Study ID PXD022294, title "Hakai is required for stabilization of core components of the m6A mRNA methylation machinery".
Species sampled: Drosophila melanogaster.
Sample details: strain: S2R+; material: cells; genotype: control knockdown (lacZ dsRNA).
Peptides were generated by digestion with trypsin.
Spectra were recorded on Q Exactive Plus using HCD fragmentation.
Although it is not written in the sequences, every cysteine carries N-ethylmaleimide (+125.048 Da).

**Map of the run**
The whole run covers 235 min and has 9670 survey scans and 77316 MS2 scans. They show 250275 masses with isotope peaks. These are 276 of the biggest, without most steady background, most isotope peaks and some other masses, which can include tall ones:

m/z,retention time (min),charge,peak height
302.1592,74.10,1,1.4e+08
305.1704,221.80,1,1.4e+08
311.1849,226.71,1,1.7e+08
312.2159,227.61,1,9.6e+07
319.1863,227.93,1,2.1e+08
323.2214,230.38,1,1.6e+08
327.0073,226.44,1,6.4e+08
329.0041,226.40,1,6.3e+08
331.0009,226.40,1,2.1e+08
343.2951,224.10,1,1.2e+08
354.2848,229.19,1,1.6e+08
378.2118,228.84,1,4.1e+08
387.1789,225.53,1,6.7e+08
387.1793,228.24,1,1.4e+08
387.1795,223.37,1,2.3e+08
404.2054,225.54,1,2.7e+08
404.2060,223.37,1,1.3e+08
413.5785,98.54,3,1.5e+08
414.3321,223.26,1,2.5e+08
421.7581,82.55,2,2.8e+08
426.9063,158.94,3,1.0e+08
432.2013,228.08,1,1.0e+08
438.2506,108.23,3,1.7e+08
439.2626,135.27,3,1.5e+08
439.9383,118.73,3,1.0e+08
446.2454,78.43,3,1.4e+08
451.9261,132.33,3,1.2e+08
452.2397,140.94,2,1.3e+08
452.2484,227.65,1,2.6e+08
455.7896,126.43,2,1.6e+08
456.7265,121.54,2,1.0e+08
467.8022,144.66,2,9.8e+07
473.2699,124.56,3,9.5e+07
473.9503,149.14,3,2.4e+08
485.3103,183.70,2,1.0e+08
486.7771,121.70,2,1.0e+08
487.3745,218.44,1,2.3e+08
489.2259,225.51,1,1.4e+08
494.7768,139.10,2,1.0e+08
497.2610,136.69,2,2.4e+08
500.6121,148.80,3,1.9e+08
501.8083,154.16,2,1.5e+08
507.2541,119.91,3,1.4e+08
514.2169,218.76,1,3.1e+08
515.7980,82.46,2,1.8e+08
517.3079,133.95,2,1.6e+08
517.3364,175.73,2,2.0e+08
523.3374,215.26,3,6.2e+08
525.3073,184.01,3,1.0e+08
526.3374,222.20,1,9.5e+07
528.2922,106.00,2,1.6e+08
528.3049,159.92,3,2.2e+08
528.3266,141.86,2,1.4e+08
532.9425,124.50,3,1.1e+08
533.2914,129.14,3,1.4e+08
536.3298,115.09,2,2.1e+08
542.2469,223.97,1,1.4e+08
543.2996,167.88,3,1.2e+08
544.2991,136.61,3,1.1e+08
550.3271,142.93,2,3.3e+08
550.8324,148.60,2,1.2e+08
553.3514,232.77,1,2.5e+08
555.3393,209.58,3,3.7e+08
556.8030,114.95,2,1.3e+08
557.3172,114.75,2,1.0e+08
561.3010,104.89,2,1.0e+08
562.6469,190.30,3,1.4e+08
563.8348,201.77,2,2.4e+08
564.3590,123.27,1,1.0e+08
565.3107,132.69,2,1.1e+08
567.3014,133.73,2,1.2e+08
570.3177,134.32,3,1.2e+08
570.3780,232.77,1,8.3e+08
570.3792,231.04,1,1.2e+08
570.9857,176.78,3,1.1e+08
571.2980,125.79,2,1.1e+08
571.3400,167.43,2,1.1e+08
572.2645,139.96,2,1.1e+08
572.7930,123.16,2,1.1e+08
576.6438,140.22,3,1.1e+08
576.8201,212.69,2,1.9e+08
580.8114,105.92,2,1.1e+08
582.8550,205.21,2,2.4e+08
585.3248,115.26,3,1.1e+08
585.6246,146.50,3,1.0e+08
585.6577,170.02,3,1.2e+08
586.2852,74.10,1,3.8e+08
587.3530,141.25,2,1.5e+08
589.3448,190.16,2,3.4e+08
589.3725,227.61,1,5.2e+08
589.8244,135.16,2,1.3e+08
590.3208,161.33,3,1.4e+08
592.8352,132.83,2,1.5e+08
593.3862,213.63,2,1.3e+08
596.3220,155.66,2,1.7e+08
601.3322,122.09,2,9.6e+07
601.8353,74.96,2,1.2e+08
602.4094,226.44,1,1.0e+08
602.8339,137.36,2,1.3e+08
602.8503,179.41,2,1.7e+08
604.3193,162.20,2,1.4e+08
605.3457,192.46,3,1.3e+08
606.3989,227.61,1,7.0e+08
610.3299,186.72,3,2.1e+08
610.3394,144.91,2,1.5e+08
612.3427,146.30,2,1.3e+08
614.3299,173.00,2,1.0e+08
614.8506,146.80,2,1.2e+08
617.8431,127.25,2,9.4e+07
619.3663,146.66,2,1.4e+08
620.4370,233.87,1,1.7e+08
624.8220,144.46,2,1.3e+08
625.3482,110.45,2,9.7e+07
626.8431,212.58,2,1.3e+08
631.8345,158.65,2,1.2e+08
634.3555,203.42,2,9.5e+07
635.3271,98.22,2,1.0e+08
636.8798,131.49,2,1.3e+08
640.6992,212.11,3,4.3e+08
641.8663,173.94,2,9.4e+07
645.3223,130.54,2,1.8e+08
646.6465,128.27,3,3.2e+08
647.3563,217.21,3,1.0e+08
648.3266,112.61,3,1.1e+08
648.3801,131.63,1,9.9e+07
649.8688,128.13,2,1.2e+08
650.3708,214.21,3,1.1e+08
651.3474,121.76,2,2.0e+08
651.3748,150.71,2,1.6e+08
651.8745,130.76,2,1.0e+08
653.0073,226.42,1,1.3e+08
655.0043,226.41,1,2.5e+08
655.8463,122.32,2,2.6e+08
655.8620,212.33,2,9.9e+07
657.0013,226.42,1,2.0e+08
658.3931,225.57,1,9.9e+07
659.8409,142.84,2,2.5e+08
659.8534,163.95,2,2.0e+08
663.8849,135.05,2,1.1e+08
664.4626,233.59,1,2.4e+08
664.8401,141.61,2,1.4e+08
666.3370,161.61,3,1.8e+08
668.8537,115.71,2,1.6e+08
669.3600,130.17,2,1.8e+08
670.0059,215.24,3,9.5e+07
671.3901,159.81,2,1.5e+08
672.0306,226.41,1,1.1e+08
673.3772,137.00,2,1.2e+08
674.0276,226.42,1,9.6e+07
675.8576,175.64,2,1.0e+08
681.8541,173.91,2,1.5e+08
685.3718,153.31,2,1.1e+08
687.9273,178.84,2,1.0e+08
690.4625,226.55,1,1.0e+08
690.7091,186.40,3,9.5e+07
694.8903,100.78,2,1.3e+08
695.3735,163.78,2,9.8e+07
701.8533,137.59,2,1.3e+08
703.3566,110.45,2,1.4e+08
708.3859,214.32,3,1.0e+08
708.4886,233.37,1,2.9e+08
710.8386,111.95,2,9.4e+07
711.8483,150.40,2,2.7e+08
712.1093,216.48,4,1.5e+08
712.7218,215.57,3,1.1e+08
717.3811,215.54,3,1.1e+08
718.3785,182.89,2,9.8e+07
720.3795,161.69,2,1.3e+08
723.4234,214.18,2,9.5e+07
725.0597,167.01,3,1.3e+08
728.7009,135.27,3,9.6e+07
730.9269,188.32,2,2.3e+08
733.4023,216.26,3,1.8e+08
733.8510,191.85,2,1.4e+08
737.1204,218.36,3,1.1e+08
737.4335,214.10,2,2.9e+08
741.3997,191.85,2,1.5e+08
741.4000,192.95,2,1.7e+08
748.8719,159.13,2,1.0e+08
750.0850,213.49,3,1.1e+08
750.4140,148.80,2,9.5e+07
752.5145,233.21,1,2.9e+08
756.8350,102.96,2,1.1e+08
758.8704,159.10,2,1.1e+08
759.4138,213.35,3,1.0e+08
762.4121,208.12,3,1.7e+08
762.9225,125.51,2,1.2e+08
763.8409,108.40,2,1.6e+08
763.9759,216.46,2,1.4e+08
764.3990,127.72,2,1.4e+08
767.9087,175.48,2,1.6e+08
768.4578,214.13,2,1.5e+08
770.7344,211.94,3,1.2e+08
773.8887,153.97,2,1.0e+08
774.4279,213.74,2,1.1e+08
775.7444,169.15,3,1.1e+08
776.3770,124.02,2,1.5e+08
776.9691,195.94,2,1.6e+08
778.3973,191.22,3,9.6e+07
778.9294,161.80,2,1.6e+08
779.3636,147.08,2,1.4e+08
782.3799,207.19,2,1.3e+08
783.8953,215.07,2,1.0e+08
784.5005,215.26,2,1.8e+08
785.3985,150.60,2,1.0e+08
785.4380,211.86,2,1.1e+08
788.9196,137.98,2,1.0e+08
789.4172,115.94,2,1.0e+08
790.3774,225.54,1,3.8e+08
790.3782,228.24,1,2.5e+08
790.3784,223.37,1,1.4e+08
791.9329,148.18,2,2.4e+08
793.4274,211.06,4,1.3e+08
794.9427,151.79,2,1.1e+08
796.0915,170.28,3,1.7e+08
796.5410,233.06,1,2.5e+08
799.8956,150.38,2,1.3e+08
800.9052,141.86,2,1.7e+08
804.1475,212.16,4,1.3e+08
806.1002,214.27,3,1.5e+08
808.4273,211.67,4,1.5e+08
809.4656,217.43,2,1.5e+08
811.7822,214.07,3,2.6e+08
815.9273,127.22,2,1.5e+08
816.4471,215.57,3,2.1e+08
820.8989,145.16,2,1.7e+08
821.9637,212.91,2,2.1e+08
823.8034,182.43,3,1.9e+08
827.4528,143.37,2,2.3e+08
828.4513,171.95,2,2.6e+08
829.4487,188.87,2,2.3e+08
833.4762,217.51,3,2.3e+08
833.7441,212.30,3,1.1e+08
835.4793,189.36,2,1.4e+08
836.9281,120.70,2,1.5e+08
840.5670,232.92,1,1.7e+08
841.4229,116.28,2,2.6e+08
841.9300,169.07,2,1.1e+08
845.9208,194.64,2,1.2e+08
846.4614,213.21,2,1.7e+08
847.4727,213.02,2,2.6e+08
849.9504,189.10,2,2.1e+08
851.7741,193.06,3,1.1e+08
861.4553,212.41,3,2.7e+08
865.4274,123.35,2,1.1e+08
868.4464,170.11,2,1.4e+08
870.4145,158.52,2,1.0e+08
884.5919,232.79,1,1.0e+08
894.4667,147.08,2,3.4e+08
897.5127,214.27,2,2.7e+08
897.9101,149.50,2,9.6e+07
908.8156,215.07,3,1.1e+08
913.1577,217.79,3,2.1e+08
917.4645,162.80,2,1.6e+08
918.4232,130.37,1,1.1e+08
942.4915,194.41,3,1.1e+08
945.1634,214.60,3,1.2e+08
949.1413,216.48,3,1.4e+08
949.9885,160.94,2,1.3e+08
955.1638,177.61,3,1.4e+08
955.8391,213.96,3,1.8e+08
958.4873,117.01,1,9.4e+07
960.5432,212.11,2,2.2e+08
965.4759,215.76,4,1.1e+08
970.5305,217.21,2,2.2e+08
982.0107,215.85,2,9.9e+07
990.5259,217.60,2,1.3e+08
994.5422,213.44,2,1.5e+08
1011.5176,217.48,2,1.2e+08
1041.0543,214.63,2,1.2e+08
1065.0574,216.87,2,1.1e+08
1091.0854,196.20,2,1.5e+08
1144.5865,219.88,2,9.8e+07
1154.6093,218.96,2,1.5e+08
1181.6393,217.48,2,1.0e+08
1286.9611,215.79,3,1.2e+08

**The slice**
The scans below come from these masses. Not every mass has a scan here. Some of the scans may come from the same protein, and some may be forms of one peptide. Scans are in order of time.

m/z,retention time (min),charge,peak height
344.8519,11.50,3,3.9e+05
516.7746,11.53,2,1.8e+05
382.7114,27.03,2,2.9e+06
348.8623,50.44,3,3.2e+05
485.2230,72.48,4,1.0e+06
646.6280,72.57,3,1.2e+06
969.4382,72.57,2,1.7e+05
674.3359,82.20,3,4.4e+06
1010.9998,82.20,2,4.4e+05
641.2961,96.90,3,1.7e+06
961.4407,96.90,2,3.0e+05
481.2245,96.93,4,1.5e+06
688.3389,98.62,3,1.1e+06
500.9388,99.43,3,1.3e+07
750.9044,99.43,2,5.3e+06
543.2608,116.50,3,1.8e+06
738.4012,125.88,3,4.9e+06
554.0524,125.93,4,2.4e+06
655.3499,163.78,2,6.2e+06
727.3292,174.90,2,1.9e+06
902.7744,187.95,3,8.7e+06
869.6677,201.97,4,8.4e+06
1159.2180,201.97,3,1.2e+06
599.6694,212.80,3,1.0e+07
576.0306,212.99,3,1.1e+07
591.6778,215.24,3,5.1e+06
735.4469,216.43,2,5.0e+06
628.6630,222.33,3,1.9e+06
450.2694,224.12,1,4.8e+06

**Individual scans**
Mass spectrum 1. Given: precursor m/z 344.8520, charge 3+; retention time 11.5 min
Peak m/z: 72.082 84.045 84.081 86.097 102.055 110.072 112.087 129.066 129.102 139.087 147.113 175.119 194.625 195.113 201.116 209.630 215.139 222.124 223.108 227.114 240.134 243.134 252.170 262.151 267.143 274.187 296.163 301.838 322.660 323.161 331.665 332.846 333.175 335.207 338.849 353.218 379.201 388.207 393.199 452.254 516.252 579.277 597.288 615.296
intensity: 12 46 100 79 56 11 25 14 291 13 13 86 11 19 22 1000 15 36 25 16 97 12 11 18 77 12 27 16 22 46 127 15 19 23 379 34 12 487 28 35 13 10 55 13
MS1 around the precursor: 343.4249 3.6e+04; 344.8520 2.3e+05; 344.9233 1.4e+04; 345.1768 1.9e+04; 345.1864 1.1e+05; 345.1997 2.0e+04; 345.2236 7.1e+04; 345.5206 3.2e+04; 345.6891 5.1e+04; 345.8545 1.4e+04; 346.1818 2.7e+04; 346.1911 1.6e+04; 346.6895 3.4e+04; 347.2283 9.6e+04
Interpretation: EKLEDSRR [99%]
What each peak is: 175.119 [y1], 209.630 [y3^2+], 267.143 [y4^2+], 331.665 [y5^2+], 388.207 [y6^2+], 452.254 [y7^2+], 301.838 [y7^3+], 615.296 [b5], 201.116 [y3-NH3^2+], 516.252 [y4-NH3], 322.660 [y5-H2O^2+], 379.201 [y6-H2O^2+], 240.134 [b2-H2O], 353.218 [b3-H2O], 597.288 [b5-H2O], 102.055 [a1], 338.849 [parent-H2O^3+], 215.139 [int. LE-CO], 243.134 [int. LE], 84.045 [imm E-H2O], 84.081 [imm K-NH3], 86.097 [imm L/I], 112.087 [imm R-NH3]

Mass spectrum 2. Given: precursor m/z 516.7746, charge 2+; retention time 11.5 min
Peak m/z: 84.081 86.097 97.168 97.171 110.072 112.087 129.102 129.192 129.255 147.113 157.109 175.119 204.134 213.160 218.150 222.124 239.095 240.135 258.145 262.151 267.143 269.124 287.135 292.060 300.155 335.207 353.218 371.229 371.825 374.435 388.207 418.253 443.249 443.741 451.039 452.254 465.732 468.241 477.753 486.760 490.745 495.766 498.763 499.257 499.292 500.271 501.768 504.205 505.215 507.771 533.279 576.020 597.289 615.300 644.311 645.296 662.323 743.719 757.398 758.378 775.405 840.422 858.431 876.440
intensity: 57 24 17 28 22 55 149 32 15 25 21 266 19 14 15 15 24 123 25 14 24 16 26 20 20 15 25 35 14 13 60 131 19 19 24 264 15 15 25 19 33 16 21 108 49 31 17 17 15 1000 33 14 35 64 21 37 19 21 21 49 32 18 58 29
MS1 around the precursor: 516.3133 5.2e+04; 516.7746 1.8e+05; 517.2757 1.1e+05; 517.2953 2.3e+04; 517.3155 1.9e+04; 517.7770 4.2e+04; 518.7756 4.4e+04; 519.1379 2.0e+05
Same neutral mass as scan 1, at another charge and at about the same time. Shared peaks include that scan's b5, y1, y4^2+, y6^2+ and y7^2+.
Interpretation: EKLEDSRR [99%]
What each peak is: 175.119 [y1], 418.253 [y3], 533.279 [y4], 267.143 [y4^2+], 662.323 [y5], 775.405 [y6], 388.207 [y6^2+], 452.254 [y7^2+], 258.145 [b2], 371.229 [b3], 500.271 [b4], 615.300 [b5], 858.431 [b7], 157.109 [y1-H2O], 644.311 [y5-H2O], 645.296 [y5-NH3], 757.398 [y6-H2O], 758.378 [y6-NH3], 443.249 [y7-H2O^2+], 443.741 [y7-NH3^2+], 240.135 [b2-H2O], 353.218 [b3-H2O], 597.289 [b5-H2O], 840.422 [b7-H2O], 507.771 [parent-H2O^2+], 84.081 [imm K-NH3], 86.097 [imm L/I], 112.087 [imm R-NH3]

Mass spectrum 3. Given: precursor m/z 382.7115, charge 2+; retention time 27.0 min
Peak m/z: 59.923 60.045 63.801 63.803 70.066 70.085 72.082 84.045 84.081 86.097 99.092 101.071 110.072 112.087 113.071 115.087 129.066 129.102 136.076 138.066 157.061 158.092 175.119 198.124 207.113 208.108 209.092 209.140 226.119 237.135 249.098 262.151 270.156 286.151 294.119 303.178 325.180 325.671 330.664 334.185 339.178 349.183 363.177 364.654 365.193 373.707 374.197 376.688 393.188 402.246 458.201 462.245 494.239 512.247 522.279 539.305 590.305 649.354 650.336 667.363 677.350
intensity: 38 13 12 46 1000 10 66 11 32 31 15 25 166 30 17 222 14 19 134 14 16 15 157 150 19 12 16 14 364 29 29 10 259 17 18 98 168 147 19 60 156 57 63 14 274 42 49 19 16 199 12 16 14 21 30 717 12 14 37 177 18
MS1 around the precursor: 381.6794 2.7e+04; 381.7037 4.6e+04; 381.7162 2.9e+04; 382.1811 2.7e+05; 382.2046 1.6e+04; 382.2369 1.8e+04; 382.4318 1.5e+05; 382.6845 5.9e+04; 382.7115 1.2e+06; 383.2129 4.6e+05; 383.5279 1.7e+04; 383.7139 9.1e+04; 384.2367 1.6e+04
Interpretation: no peptide assigned

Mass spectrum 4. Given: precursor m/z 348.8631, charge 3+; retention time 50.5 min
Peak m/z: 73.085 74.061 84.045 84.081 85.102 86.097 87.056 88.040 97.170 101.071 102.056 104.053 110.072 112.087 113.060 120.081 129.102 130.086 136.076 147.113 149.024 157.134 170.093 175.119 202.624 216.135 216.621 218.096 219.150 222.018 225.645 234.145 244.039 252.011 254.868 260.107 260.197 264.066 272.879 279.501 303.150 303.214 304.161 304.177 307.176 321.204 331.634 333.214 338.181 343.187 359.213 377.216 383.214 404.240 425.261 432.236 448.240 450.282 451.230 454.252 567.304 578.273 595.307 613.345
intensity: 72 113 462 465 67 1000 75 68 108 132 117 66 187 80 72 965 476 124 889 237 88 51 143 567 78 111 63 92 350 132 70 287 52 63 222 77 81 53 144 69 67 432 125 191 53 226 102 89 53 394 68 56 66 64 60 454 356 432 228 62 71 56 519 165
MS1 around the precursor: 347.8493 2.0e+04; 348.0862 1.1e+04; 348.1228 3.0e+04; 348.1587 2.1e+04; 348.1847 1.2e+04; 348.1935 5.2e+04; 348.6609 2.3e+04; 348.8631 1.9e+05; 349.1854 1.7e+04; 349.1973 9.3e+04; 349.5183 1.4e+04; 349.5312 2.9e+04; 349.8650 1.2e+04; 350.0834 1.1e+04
Interpretation: RFQYFKR [99%]
What each peak is: 175.119 [y1], 303.214 [y2], 450.282 [y3], 225.645 [y3^2+], 613.345 [y4], 307.176 [y4^2+], 304.177 [b2], 432.236 [b3], 216.621 [b3^2+], 578.273 [b4-NH3], 404.240 [a3], 343.187 [parent-NH3^3+], 84.045 [imm Q-NH3], 84.081 [imm K-NH3], 101.071 [imm Q], 112.087 [imm R-NH3], 120.081 [imm F], 136.076 [imm Y]

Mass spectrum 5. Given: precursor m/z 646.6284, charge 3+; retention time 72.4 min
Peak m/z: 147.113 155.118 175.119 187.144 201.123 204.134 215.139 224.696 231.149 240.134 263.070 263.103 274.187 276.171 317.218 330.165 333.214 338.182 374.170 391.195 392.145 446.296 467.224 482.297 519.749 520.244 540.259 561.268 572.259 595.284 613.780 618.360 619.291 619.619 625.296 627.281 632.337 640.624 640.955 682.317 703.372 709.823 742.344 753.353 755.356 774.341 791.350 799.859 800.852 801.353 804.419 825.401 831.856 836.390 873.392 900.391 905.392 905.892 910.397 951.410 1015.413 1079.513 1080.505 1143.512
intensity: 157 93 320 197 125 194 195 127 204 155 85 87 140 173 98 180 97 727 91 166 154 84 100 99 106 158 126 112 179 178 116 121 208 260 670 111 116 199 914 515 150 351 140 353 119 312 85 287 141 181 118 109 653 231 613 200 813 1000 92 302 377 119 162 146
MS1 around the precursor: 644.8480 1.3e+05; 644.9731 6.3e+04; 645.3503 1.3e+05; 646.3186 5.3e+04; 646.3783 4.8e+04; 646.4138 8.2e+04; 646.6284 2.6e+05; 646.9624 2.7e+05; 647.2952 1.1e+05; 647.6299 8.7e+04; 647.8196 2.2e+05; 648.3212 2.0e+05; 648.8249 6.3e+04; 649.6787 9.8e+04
Interpretation: KFDEFQKDM(ox)ASQEYR [99%]
What each peak is: 175.119 [y1], 338.182 [y2], 467.224 [y3], 595.284 [y4], 682.317 [y5], 753.353 [y6], 900.391 [y7], 1015.413 [y8], 1143.512 [y9], 572.259 [y9^2+], 709.823 [y11^2+], 774.341 [y12^2+], 831.856 [y13^2+], 905.392 [y14^2+], 276.171 [b2], 391.195 [b3], 520.244 [b4], 519.749 [b8^2+], 800.852 [b13^2+], 836.390 [y7-CH4SO], 1079.513 [y9-CH4SO], 540.259 [y9-CH4SO^2+], 627.281 [y10-H2O^2+], 742.344 [y12-CH4SO^2+], 799.859 [y13-CH4SO^2+], 873.392 [y14-CH4SO^2+], 374.170 [b3-NH3], 625.296 [parent-CH4SO^3+], 640.624 [parent-H2O^3+], 640.955 [parent-NH3^3+], 263.070 [int. DM(ox)], 263.103 [int. FD], 392.145 [int. FDE], 801.353 [b13^2+ isotope], 905.892 [y14^2+ isotope]

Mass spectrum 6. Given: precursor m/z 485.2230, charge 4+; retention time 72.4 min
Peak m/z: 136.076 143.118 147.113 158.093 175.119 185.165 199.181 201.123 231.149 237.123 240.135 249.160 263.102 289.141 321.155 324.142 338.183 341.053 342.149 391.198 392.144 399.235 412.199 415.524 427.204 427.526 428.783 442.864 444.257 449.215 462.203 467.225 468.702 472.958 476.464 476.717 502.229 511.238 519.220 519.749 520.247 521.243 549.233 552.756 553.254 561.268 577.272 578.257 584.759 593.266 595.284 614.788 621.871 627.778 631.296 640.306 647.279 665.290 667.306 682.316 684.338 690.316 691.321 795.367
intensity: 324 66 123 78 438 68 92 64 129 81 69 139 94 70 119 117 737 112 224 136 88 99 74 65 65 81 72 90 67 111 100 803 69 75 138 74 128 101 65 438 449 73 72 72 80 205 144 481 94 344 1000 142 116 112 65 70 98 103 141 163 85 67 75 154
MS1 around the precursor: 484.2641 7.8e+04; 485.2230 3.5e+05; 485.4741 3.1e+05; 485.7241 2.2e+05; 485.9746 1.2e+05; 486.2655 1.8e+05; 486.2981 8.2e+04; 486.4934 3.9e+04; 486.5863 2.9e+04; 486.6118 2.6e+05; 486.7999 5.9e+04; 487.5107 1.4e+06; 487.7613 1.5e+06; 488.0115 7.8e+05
The same neutral mass as scan 5, in a different charge state and at about the same time. The peaks in common include that scan's b3, b8^2+, y1, y2, y3, y4 and y5.
Interpretation: KFDEFQKDM(ox)ASQEYR [99%]
What each peak is: 175.119 [y1], 338.183 [y2], 467.225 [y3], 595.284 [y4], 682.316 [y5], 391.198 [b3], 667.306 [b5], 795.367 [b6], 519.749 [b8^2+], 593.266 [b9^2+], 158.093 [y1-NH3], 321.155 [y2-NH3], 449.215 [y3-H2O], 577.272 [y4-H2O], 578.257 [y4-NH3], 289.141 [y4-H2O^2+], 665.290 [y5-NH3], 627.778 [y10-NH3^2+], 502.229 [b4-H2O], 511.238 [b8-NH3^2+], 584.759 [b9-NH3^2+], 263.102 [int. FD], 392.144 [int. FDE], 462.203 [int. KDM(ox)A], 519.220 [int. QKDM(ox)], 136.076 [imm Y], 520.247 [b8^2+ isotope]

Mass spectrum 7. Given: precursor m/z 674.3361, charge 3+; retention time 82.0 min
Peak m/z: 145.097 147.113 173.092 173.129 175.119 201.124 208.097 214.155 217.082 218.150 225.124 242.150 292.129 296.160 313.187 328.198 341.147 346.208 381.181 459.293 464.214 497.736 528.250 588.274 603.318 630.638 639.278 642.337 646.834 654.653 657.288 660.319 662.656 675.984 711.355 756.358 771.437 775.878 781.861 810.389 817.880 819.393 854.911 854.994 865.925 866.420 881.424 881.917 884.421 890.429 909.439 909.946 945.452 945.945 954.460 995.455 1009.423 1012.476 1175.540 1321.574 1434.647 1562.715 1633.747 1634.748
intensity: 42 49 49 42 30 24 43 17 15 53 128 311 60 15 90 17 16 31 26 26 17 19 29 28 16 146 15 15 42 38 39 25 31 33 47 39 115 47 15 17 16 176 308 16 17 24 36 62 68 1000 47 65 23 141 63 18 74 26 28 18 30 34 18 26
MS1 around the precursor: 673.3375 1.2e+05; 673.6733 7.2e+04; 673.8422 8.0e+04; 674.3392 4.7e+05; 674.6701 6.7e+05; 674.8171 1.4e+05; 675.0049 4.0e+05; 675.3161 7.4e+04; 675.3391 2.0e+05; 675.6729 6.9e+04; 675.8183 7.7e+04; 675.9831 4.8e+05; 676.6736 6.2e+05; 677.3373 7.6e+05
Interpretation: LQAASEESYRDPTNLQAK [99%]
What each peak is: 147.113 [y1], 218.150 [y2], 346.208 [y3], 459.293 [y4], 771.437 [y7], 603.318 [y10^2+], 646.834 [y11^2+], 711.355 [y12^2+], 775.878 [y13^2+], 819.393 [y14^2+], 854.911 [y15^2+], 890.429 [y16^2+], 954.460 [y17^2+], 242.150 [b2], 313.187 [b3], 1562.715 [b14], 781.861 [b14^2+], 201.124 [y2-NH3], 328.198 [y3-H2O], 810.389 [y14-H2O^2+], 881.424 [y16-H2O^2+], 881.917 [y16-NH3^2+], 945.452 [y17-H2O^2+], 945.945 [y17-NH3^2+], 225.124 [b2-NH3], 296.160 [b3-NH3], 214.155 [a2], 217.082 [int. SE]

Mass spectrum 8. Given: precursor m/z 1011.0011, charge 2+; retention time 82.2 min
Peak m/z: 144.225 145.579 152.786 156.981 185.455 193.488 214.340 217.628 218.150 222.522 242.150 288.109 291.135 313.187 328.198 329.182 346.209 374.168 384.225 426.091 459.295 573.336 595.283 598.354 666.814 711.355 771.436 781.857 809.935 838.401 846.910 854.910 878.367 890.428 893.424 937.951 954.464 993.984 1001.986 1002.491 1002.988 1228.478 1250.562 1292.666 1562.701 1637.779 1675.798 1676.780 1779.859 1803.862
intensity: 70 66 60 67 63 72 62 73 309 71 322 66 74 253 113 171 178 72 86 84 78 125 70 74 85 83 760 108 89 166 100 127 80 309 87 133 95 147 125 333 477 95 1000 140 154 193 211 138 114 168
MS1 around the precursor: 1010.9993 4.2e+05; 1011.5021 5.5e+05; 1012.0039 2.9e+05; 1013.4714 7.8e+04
The same neutral mass as scan 7, at another charge and at about the same time. The peaks in common include scan 7's y2, y3, y4, y7, y12^2+, y15^2+, y16^2+ and y17^2+.
Interpretation: LQAASEESYRDPTNLQAK [99%]
What each peak is: 218.150 [y2], 346.209 [y3], 459.295 [y4], 573.336 [y5], 771.436 [y7], 1292.666 [y11], 711.355 [y12^2+], 1637.779 [y14], 854.910 [y15^2+], 1779.859 [y16], 890.428 [y16^2+], 954.464 [y17^2+], 242.150 [b2], 313.187 [b3], 384.225 [b4], 1250.562 [b11], 1562.701 [b14], 781.857 [b14^2+], 1675.798 [b15], 838.401 [b15^2+], 1803.862 [b16], 937.951 [b17^2+], 328.198 [y3-H2O], 329.182 [y3-NH3], 893.424 [b16-H2O^2+], 1001.986 [parent-H2O^2+], 1002.491 [parent-NH3^2+], 1002.988 [parent-NH3^2+ isotope]

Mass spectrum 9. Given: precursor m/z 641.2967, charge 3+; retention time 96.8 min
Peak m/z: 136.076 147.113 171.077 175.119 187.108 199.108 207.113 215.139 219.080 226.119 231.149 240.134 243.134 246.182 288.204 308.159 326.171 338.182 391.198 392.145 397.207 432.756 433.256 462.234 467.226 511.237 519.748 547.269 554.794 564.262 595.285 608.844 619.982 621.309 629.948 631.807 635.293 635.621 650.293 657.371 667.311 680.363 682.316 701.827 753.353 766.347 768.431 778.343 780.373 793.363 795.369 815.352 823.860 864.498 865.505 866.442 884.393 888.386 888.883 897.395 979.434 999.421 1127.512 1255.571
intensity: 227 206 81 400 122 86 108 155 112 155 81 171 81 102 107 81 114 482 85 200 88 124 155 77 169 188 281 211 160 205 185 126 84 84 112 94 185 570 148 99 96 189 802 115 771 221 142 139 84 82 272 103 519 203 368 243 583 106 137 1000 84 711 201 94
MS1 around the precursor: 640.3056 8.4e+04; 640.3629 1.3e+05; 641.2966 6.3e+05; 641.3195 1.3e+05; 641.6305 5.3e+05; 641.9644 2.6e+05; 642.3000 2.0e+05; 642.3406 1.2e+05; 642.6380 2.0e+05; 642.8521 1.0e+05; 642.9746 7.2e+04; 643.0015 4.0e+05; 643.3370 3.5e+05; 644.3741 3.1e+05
Relative to scan 6, the neutral mass is about 15.99 Da lighter. The peaks in common include that scan's b5, b6, b8^2+, y1, y2, y3, y4 and y5.
Interpretation: KFDEFQKDMASQEYR [99%]
What each peak is: 175.119 [y1], 338.182 [y2], 467.226 [y3], 595.285 [y4], 682.316 [y5], 753.353 [y6], 884.393 [y7], 999.421 [y8], 1127.512 [y9], 564.262 [y9^2+], 1255.571 [y10], 701.827 [y11^2+], 766.347 [y12^2+], 823.860 [y13^2+], 897.395 [y14^2+], 391.198 [b3], 667.311 [b5], 795.369 [b6], 462.234 [b7^2+], 519.748 [b8^2+], 815.352 [y13-NH3^2+], 888.386 [y14-H2O^2+], 888.883 [y14-NH3^2+], 778.343 [b6-NH3], 511.237 [b8-NH3^2+], 635.293 [parent-H2O^3+], 635.621 [parent-NH3^3+], 392.145 [int. FDE], 136.076 [imm Y]

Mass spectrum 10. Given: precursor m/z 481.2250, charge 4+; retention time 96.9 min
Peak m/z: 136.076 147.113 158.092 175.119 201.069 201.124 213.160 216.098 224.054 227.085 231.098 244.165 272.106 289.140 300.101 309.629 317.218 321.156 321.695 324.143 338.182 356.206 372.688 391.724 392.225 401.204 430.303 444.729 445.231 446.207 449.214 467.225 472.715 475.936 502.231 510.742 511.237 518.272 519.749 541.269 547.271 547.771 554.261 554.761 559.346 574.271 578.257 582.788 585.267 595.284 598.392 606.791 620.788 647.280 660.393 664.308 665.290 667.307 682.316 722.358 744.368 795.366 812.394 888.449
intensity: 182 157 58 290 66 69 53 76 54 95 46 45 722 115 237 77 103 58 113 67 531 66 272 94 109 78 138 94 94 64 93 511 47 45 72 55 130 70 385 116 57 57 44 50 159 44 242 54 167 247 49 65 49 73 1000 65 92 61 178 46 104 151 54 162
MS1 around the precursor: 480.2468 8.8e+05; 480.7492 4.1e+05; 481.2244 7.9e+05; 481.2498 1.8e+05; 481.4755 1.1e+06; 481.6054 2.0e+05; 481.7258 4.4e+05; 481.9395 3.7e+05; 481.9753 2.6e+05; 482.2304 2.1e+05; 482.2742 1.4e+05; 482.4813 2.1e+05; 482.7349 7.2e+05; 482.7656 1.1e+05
Same neutral mass as scan 9, in a different charge state and at about the same time. The peaks in common include that scan's b5, b6, b8^2+, y1, y2, y3, y4 and y5.
Interpretation: KFDEFQKDMASQEYR [99%]
What each peak is: 175.119 [y1], 338.182 [y2], 467.225 [y3], 595.284 [y4], 682.316 [y5], 511.237 [y12^3+], 667.307 [b5], 795.366 [b6], 519.749 [b8^2+], 585.267 [b9^2+], 620.788 [b10^2+], 664.308 [b11^2+], 158.092 [y1-NH3], 321.156 [y2-NH3], 449.214 [y3-H2O], 578.257 [y4-NH3], 289.140 [y4-H2O^2+], 665.290 [y5-NH3], 502.231 [b4-H2O], 510.742 [b8-H2O^2+], 216.098 [int. SQ], 446.207 [int. KDMA], 136.076 [imm Y]
Probable second peptide in the scan: ACTELGIK, 2+, precursor 480.25. Ions: 147.113 [y1], 300.101 [b2], 317.218 [y3], 430.303 [y4], 559.346 [y5], 660.393 [y6], 888.449 [y7]

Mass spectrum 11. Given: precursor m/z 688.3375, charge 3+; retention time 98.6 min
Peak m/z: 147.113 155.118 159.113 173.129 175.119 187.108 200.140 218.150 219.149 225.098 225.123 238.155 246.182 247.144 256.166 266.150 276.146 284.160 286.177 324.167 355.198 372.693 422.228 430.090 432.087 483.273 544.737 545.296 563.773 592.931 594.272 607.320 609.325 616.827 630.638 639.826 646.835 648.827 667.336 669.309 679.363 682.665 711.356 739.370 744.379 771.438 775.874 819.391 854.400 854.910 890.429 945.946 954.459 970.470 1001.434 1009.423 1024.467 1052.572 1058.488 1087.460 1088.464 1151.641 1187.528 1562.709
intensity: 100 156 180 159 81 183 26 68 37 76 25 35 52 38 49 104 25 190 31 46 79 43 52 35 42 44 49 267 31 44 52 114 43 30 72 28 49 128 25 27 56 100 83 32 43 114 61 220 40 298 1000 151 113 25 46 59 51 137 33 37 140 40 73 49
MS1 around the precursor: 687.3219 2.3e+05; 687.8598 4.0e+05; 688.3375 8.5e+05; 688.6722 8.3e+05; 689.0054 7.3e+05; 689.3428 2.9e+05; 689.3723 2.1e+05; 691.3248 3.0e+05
Against scan 8, this peptide measures about 42.00 Da heavier. The peaks in common include that scan's y2, y7, y12^2+, y15^2+, y16^2+ and y17^2+. Shifted by that mass: scan 8's b2 to 284.160, b3 to 355.198.
Interpretation: (ac)-LQAASEESYRDPTNLQAK [80%]
What each peak is: 147.113 [y1], 218.150 [y2], 771.438 [y7], 646.835 [y11^2+], 711.356 [y12^2+], 775.874 [y13^2+], 819.391 [y14^2+], 854.910 [y15^2+], 890.429 [y16^2+], 954.459 [y17^2+], 284.160 [b2], 355.198 [b3], 200.140 [y2-H2O], 945.946 [y17-NH3^2+], 266.150 [b2-H2O], 256.166 [a2], 682.665 [parent-NH3^3+]

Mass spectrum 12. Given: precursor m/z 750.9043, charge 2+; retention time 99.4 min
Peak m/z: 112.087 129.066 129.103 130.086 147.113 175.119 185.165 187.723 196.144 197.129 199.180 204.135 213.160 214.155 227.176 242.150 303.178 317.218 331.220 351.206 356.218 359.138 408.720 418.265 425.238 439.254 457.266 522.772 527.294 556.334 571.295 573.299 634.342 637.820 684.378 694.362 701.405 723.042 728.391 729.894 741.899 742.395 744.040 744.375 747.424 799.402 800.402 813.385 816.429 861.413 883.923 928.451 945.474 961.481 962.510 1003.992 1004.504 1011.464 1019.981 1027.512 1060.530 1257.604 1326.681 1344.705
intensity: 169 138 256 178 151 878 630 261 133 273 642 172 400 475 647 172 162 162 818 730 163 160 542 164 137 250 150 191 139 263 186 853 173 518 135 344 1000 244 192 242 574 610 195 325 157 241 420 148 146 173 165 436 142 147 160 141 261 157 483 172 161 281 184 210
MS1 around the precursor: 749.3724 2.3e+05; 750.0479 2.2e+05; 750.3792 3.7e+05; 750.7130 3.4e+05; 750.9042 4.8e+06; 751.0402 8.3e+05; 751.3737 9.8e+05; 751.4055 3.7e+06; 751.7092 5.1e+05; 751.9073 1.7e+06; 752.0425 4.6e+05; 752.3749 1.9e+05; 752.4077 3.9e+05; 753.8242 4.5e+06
Interpretation: ILETVEDIQERR [99%]
What each peak is: 175.119 [y1], 331.220 [y2], 701.405 [y5], 816.429 [y6], 408.720 [y6^2+], 945.474 [y7], 522.772 [y8^2+], 573.299 [y9^2+], 637.820 [y10^2+], 694.362 [y11^2+], 227.176 [b2], 356.218 [b3], 457.266 [b4], 556.334 [b5], 800.402 [b7], 1326.681 [b11], 571.295 [y4-NH3], 684.378 [y5-NH3], 799.402 [y6-NH3], 928.451 [y7-NH3], 1027.512 [y8-NH3], 1257.604 [y10-NH3], 439.254 [b4-H2O], 199.180 [a2], 741.899 [parent-H2O^2+], 742.395 [parent-NH3^2+], 214.155 [int. IQ-CO], 242.150 [int. IQ], 527.294 [int. IQER], 112.087 [imm R-NH3]

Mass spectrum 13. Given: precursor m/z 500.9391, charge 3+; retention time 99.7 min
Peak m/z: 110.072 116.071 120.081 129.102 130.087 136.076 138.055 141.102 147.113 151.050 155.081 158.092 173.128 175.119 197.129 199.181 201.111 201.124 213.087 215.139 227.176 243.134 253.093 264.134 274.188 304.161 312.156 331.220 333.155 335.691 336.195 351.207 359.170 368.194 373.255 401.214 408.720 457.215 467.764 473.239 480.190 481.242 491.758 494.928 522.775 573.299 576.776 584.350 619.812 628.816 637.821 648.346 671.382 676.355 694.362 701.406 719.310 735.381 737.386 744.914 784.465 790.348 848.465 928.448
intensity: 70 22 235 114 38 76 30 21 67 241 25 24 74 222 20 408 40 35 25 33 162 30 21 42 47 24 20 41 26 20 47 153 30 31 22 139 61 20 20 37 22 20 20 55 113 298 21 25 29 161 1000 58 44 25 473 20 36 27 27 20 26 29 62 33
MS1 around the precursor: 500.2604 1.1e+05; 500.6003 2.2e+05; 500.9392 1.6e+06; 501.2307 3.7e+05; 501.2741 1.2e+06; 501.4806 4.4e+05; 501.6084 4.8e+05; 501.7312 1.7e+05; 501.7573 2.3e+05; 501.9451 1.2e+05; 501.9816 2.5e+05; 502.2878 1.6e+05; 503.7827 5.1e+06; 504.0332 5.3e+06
Same neutral mass as scan 12, in a different charge state and at about the same time. Shared peaks include scan 12's y1, y2, y5, y6^2+, y8^2+, y9^2+, y10^2+ and y11^2+.
Interpretation: ILETVEDIQERR [99%]
What each peak is: 175.119 [y1], 331.220 [y2], 701.406 [y5], 351.207 [y5^2+], 408.720 [y6^2+], 473.239 [y7^2+], 522.775 [y8^2+], 573.299 [y9^2+], 637.821 [y10^2+], 694.362 [y11^2+], 227.176 [b2], 158.092 [y1-NH3], 928.448 [y7-NH3], 628.816 [y10-H2O^2+], 199.181 [a2], 173.128 [int. TV-CO], 201.124 [int. TV], 215.139 [int. LE-CO], 243.134 [int. LE]

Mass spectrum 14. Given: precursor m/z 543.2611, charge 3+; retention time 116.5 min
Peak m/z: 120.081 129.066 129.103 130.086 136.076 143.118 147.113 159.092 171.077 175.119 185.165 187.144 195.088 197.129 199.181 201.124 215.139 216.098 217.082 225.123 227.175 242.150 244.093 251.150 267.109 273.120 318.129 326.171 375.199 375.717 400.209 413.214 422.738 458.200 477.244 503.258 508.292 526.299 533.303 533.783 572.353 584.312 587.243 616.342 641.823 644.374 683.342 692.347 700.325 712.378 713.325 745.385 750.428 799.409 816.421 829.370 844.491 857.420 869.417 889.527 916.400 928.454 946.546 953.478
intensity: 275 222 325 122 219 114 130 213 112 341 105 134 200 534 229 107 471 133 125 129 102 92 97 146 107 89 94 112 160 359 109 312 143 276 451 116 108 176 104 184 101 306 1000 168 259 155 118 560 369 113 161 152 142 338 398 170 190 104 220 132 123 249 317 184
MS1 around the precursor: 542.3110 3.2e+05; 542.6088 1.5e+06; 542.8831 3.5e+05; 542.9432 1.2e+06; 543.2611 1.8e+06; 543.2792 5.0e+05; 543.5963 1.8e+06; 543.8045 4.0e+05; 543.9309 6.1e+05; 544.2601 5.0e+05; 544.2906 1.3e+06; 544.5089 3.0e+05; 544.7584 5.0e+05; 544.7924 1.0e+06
Interpretation: RDADELESWIHEK [99%]
What each peak is: 147.113 [y1], 413.214 [y3], 526.299 [y4], 712.378 [y5], 799.409 [y6], 400.209 [y6^2+], 928.454 [y7], 458.200 [b4], 587.243 [b5], 700.325 [b6], 829.370 [b7], 916.400 [b8], 129.103 [y1-H2O], 130.086 [y1-NH3], 508.292 [y4-H2O], 159.092 [imm W]
Probable second peptide in the scan: EITDTLHAELQAER, 3+, precursor 542.61. Ions: 175.119 [y1], 375.199 [y3], 503.258 [y4], 616.342 [y5], 745.385 [y6], 816.421 [y7], 953.478 [y8]

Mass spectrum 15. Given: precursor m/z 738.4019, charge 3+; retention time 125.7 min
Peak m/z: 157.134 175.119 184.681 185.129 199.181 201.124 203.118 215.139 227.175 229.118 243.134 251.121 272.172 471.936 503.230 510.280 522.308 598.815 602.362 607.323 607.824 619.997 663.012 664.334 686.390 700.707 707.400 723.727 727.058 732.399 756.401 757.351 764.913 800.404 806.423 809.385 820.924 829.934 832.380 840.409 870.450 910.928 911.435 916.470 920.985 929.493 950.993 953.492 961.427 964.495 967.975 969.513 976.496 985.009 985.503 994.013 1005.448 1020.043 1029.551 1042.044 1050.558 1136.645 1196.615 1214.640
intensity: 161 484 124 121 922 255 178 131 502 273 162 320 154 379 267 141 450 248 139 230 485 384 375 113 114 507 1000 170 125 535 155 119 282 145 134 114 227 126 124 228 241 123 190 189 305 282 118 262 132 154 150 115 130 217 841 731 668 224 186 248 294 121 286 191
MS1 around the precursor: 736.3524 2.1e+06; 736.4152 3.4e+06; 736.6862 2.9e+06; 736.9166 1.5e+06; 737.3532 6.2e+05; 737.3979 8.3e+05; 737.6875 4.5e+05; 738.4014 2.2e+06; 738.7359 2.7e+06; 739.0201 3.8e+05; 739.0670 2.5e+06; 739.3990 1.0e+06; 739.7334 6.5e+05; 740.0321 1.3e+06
Relative to scan 13, this peptide measures about 712.39 Da heavier. Recurring here: scan 13's b2 and y1. Moved by the same mass, divided by the ion's charge: scan 13's y5^2+ to 707.400 (y11^2+ here), y6^2+ to 764.913 (y12^2+ here), y9^2+ to 929.493 (y15^2+ here), y10^2+ to 994.013 (y16^2+ here), y11^2+ to 1050.558 (y17^2+ here).
Interpretation: ILETVEDIQERREQVLSR [99%]
What each peak is: 175.119 [y1], 602.362 [y5], 522.308 [y8^2+], 707.400 [y11^2+], 764.913 [y12^2+], 929.493 [y15^2+], 619.997 [y15^3+], 994.013 [y16^2+], 663.012 [y16^3+], 1050.558 [y17^2+], 700.707 [y17^3+], 227.175 [b2], 800.404 [b7], 806.423 [b13^2+], 870.450 [b14^2+], 1020.043 [b17^2+], 756.401 [y12-NH3^2+], 820.924 [y13-NH3^2+], 920.985 [y15-NH3^2+], 985.009 [y16-H2O^2+], 985.503 [y16-NH3^2+], 1042.044 [y17-NH3^2+], 199.181 [a2], 732.399 [parent-H2O^3+], 201.124 [int. TV], 215.139 [int. LE-CO], 229.118 [int. VE], 243.134 [int. LE]

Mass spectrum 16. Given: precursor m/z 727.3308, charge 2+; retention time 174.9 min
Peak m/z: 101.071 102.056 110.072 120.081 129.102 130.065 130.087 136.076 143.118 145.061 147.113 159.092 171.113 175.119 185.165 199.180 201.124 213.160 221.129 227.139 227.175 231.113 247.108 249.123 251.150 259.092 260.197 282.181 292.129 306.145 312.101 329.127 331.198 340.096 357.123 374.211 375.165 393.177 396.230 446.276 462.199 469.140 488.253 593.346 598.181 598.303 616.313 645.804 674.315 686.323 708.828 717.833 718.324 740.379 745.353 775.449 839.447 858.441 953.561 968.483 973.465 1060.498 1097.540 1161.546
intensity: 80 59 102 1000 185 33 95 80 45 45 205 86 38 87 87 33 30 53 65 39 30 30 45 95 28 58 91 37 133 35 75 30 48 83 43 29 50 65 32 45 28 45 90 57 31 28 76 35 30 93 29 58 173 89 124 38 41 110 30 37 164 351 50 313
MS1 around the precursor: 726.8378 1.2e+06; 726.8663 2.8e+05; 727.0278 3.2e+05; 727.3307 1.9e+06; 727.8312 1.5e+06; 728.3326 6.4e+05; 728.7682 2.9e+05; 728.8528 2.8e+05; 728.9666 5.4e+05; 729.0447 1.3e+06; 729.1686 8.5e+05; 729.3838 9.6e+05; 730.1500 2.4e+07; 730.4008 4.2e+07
Interpretation: QCEEVM(ox)FWIK [99%]
What each peak is: 147.113 [y1], 260.197 [y2], 446.276 [y3], 593.346 [y4], 740.379 [y5], 839.447 [y6], 968.483 [y7], 1097.540 [y8], 357.123 [b2], 129.102 [y1-H2O], 130.087 [y1-NH3], 775.449 [y6-CH4SO], 340.096 [b2-NH3], 469.140 [b3-NH3], 598.181 [b4-NH3], 101.071 [a1], 329.127 [a2], 718.324 [parent-H2O^2+], 259.092 [int. EE], 102.056 [imm E], 120.081 [imm F], 159.092 [imm W]

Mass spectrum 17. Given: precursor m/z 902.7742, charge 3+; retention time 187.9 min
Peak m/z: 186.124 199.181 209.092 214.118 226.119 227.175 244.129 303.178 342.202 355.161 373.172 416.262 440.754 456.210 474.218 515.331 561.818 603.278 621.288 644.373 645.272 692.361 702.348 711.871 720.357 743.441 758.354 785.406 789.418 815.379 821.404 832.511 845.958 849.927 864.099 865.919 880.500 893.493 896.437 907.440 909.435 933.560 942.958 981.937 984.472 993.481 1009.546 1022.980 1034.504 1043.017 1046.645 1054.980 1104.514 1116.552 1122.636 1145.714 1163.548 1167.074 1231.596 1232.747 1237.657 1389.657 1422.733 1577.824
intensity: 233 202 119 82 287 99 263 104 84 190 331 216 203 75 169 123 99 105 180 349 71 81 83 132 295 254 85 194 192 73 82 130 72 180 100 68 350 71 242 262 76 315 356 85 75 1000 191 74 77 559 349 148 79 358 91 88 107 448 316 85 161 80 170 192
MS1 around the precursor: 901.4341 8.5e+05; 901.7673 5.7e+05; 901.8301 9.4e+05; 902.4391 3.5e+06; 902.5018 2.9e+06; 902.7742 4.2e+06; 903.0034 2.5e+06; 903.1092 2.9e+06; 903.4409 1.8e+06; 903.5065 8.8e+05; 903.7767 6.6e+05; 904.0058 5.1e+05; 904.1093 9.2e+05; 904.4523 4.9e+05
Interpretation: DKETFVTADEFGQDLEHVEVLQR via the M+1 peak [99%]
What each peak is: 303.178 [y2], 416.262 [y3], 515.331 [y4], 644.373 [y5], 743.441 [y6], 880.500 [y7], 440.754 [y7^2+], 1009.546 [y8], 1122.636 [y9], 561.818 [y9^2+], 1237.657 [y10], 1422.733 [y12], 711.871 [y12^2+], 785.406 [y13^2+], 849.927 [y14^2+], 907.440 [y15^2+], 942.958 [y16^2+], 993.481 [y17^2+], 1043.017 [y18^2+], 1116.552 [y19^2+], 1167.074 [y20^2+], 1231.596 [y21^2+], 864.099 [y22^3+], 244.129 [b2], 373.172 [b3], 474.218 [b4], 621.288 [b5], 720.357 [b6], 821.404 [b7], 981.937 [b17^2+], 984.472 [y17-H2O^2+], 1034.504 [y18-NH3^2+], 226.119 [b2-H2O], 355.161 [b3-H2O], 456.210 [b4-H2O], 603.278 [b5-H2O], 702.348 [b6-H2O], 692.361 [a6], 896.437 [parent-H2O^3+], 342.202 [int. EVL]

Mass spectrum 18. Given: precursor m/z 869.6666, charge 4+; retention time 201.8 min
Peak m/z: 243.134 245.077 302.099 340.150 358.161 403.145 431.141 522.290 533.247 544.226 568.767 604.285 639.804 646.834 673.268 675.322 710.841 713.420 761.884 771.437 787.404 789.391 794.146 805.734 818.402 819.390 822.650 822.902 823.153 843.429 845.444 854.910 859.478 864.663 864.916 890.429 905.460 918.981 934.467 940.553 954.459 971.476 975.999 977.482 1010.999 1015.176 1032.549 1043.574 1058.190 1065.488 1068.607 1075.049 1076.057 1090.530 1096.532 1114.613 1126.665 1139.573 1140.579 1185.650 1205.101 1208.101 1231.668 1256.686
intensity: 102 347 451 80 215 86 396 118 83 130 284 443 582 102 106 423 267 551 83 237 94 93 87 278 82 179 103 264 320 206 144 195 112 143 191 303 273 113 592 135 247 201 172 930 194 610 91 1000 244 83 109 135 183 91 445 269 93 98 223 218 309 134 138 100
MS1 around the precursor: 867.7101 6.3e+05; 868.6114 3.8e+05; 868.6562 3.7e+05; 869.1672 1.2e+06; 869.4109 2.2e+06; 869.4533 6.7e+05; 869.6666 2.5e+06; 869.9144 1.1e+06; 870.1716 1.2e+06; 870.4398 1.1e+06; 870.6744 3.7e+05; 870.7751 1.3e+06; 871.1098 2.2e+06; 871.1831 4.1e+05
Interpretation: DADELESWIHEKLQAASEESYRDPTNLQAK via the M+2 peak [99%]
What each peak is: 771.437 [y7], 646.834 [y11^2+], 819.390 [y14^2+], 854.910 [y15^2+], 890.429 [y16^2+], 954.459 [y17^2+], 1010.999 [y18^2+], 1075.049 [y19^2+], 1139.573 [y20^2+], 1208.101 [y21^2+], 805.734 [y21^3+], 843.429 [y22^3+], 905.460 [y23^3+], 934.467 [y24^3+], 977.482 [y25^3+], 1015.176 [y26^3+], 1058.190 [y27^3+], 1096.532 [y28^3+], 822.650 [y28^4+], 302.099 [b3], 431.141 [b4], 544.226 [b5], 673.268 [b6], 403.145 [a4], 864.663 [parent-H2O^4+], 864.916 [parent-NH3^4+], 243.134 [int. EL], 245.077 [int. DE], 340.150 [int. DEL-H2O], 358.161 [int. DEL], 822.902 [y28^4+ isotope], 823.153 [y28^4+ 2nd isotope]

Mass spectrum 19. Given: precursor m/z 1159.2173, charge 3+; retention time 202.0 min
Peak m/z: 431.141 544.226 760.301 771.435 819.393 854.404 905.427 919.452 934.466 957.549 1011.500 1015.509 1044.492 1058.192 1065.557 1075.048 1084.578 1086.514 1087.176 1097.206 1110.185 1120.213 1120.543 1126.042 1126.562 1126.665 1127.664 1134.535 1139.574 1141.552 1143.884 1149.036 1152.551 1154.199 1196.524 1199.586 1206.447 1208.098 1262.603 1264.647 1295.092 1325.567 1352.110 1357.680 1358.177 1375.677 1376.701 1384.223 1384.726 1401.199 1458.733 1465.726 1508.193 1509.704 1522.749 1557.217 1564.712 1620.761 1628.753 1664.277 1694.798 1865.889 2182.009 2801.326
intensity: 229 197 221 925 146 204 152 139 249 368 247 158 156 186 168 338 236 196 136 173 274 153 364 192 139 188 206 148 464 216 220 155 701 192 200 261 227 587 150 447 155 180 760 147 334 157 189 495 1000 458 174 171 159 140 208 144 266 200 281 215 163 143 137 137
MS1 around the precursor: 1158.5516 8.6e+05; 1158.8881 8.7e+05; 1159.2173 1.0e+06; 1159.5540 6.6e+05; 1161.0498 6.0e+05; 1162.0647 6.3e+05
Interpretation: DADELESWIHEKLQAASEESYRDPTNLQAK via the M+2 peak [99%]
What each peak is: 771.435 [y7], 819.393 [y14^2+], 1075.048 [y19^2+], 1139.574 [y20^2+], 1208.098 [y21^2+], 1264.647 [y22^2+], 1357.680 [y23^2+], 1401.199 [y24^2+], 1465.726 [y25^2+], 1058.192 [y27^3+], 1120.213 [y29^3+], 431.141 [b4], 544.226 [b5], 760.301 [b7], 1196.524 [b10], 1325.567 [b11], 1694.798 [b14], 2182.009 [b19], 1352.110 [b23^2+], 1508.193 [b26^2+], 1564.712 [b27^2+], 1628.753 [b28^2+], 1664.277 [b29^2+], 1620.761 [y14-NH3], 1199.586 [y21-NH3^2+], 1152.551 [parent-H2O^3+], 1120.543 [y29^3+ isotope], 1358.177 [y23^2+ isotope]

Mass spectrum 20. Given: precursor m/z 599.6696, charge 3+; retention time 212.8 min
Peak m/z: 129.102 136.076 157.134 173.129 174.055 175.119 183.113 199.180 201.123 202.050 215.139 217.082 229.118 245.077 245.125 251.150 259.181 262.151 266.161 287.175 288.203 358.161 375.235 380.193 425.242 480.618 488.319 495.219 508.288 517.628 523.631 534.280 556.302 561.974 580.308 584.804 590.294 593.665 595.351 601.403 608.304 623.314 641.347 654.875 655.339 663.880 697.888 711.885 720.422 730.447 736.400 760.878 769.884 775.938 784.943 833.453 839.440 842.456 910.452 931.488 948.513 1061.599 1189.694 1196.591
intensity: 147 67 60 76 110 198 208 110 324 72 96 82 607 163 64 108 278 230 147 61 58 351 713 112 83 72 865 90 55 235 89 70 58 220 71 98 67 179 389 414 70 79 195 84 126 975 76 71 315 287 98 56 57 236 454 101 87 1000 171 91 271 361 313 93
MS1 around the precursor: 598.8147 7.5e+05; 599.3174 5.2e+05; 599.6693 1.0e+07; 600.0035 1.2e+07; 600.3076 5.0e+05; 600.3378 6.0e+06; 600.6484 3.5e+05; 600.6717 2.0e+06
Interpretation: LDELHKLW(diox)ELLLSR [90%]
What each peak is: 175.119 [y1], 262.151 [y2], 375.235 [y3], 488.319 [y4], 601.403 [y5], 730.447 [y6], 948.513 [y7], 1061.599 [y8], 1189.694 [y9], 595.351 [y9^2+], 663.880 [y10^2+], 720.422 [y11^2+], 480.618 [y11^3+], 784.943 [y12^2+], 523.631 [y12^3+], 842.456 [y13^2+], 561.974 [y13^3+], 229.118 [b2], 358.161 [b3], 608.304 [b5], 736.400 [b6], 425.242 [b7^2+], 534.280 [b8^2+], 1196.591 [b9], 655.339 [b10^2+], 711.885 [b11^2+], 245.125 [y2-NH3], 931.488 [y7-NH3], 654.875 [y10-H2O^2+], 775.938 [y12-H2O^2+], 833.453 [y13-H2O^2+], 590.294 [b5-H2O], 201.123 [a2], 580.308 [a5], 593.665 [parent-H2O^3+], 217.082 [int. DE-CO], 245.077 [int. DE], 251.150 [int. LH], 266.161 [int. HK], 380.193 [int. ELH], 495.219 [int. DELH], 508.288 [int. ELHK]

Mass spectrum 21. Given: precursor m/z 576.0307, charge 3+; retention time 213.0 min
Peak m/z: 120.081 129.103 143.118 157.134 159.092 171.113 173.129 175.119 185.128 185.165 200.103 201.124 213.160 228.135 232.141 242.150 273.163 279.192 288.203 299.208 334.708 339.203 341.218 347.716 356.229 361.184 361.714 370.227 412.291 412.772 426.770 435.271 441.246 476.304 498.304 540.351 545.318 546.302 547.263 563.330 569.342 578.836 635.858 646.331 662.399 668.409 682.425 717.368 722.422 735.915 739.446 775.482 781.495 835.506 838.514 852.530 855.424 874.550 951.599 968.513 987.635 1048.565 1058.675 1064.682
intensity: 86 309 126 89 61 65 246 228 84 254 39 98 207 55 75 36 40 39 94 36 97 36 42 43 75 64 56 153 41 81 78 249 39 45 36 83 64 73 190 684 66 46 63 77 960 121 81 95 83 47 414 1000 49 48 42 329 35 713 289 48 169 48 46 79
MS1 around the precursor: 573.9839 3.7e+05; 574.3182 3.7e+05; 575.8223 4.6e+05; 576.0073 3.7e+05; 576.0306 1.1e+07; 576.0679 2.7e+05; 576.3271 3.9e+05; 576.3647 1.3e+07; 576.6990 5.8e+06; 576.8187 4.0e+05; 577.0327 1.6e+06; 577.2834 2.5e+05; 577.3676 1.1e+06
Interpretation: GLKLQQALVLVQFLR [99%]
What each peak is: 175.119 [y1], 288.203 [y2], 435.271 [y3], 563.330 [y4], 662.399 [y5], 775.482 [y6], 874.550 [y7], 987.635 [y8], 1058.675 [y9], 171.113 [b2], 299.208 [b3], 412.291 [b4], 540.351 [b5], 668.409 [b6], 334.708 [b6^2+], 739.446 [b7], 370.227 [b7^2+], 852.530 [b8], 426.770 [b8^2+], 951.599 [b9], 476.304 [b9^2+], 1064.682 [b10], 545.318 [y4-H2O], 546.302 [y4-NH3], 722.422 [b7-NH3], 361.714 [b7-NH3^2+], 835.506 [b8-NH3], 143.118 [a2], 157.134 [int. AL-CO], 185.128 [int. AL], 185.165 [int. LV-CO], 200.103 [int. QA], 213.160 [int. LV], 228.135 [int. VQ], 242.150 [int. LQ], 341.218 [int. LVQ], 441.246 [int. LQQA], 498.304 [int. KLQQ], 120.081 [imm F]

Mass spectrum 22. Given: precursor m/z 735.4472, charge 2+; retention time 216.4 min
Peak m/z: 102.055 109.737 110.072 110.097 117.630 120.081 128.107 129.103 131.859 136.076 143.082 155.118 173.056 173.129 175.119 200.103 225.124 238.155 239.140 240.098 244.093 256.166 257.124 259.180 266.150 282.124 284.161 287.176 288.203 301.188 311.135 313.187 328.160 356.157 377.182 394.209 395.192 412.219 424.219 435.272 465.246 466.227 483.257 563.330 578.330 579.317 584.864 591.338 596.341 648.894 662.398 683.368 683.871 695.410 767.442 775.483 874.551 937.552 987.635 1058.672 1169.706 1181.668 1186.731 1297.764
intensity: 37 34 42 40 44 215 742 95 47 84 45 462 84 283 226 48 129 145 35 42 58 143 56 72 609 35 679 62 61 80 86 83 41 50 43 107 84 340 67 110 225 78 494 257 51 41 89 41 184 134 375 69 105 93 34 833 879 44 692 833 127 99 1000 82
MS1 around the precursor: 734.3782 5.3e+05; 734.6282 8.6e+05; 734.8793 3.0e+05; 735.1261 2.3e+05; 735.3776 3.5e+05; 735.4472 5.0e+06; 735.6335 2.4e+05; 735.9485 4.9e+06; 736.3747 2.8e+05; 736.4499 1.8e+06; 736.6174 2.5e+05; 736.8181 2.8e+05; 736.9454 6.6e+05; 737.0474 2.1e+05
Interpretation: (ac)-LQQALVLVQFLR [35%]
What each peak is: 175.119 [y1], 288.203 [y2], 435.272 [y3], 563.330 [y4], 662.398 [y5], 775.483 [y6], 874.551 [y7], 987.635 [y8], 1058.672 [y9], 1186.731 [y10], 284.161 [b2], 412.219 [b3], 483.257 [b4], 596.341 [b5], 695.410 [b6], 1169.706 [y10-NH3], 1297.764 [y11-NH3], 266.150 [b2-H2O], 394.209 [b3-H2O], 395.192 [b3-NH3], 465.246 [b4-H2O], 466.227 [b4-NH3], 578.330 [b5-H2O], 579.317 [b5-NH3], 128.107 [a1], 256.166 [a2], 200.103 [int. QA], 257.124 [int. QQ], 313.187 [int. QAL], 328.160 [int. QQA], 120.081 [imm F]

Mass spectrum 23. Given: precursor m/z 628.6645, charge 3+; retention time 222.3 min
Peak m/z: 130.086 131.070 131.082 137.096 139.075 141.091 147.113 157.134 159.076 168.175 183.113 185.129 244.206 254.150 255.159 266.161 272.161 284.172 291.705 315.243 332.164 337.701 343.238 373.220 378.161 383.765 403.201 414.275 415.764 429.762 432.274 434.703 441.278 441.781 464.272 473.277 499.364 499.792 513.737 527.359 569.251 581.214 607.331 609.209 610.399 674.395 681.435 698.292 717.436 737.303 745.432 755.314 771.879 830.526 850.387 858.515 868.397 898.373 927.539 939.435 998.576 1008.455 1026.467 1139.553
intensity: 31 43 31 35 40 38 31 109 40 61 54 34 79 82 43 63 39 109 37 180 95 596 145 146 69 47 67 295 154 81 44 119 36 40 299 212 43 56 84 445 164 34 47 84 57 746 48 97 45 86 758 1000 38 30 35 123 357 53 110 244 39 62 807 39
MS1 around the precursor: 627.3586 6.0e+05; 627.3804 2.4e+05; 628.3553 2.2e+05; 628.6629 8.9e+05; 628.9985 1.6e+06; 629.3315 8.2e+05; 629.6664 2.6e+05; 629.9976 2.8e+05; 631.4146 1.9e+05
Interpretation: no peptide assigned

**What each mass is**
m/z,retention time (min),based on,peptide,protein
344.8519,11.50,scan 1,EKLEDSRR,alpha-Spec
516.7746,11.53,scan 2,EKLEDSRR,alpha-Spec
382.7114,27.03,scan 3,unassigned,-
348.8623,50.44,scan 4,RFQYFKR,alpha-Spec
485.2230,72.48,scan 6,KFDEFQKDM(ox)ASQEYR,alpha-Spec
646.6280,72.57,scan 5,KFDEFQKDM(ox)ASQEYR,alpha-Spec
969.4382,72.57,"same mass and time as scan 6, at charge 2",KFDEFQKDM(ox)ASQEYR,alpha-Spec
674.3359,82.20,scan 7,LQAASEESYRDPTNLQAK,alpha-Spec
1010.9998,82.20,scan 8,LQAASEESYRDPTNLQAK,alpha-Spec
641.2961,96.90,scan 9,KFDEFQKDMASQEYR,alpha-Spec
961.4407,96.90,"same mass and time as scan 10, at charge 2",KFDEFQKDMASQEYR,alpha-Spec
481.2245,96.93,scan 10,KFDEFQKDMASQEYR,alpha-Spec
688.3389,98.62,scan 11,(ac)-LQAASEESYRDPTNLQAK (uncertain),"alpha-Spec, if the peptide is right"
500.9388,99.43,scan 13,ILETVEDIQERR,alpha-Spec
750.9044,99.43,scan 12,ILETVEDIQERR,alpha-Spec
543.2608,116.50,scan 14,RDADELESWIHEK,alpha-Spec
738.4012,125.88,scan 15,ILETVEDIQERREQVLSR,alpha-Spec
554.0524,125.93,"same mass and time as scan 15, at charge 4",ILETVEDIQERREQVLSR,alpha-Spec
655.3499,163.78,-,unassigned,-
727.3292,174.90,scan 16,QCEEVM(ox)FWIK,alpha-Spec
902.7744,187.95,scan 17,DKETFVTADEFGQDLEHVEVLQR via the M+1 peak,alpha-Spec
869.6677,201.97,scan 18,DADELESWIHEKLQAASEESYRDPTNLQAK via the M+2 peak,alpha-Spec
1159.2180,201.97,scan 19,DADELESWIHEKLQAASEESYRDPTNLQAK via the M+2 peak,alpha-Spec
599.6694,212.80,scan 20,LDELHKLW(diox)ELLLSR,alpha-Spec
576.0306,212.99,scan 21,GLKLQQALVLVQFLR,alpha-Spec
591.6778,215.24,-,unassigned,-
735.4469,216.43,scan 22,(ac)-LQQALVLVQFLR (only a guess),"alpha-Spec, if the peptide is right"
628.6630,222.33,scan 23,unassigned,-
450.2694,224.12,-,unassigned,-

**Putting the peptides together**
- Scans 1, 2, 4, 5, 6, 7, 8, 9, 10, 12, 13, 14, 15, 16, 17, 18, 19, 20 and 21: 12 peptides of Spectrin alpha chain (alpha-Spec, P13395). These scans cover residues 11-28, 41-84, 127-140 and 145-207 of its 2415 residues. Scans 11 and 22 may belong here too.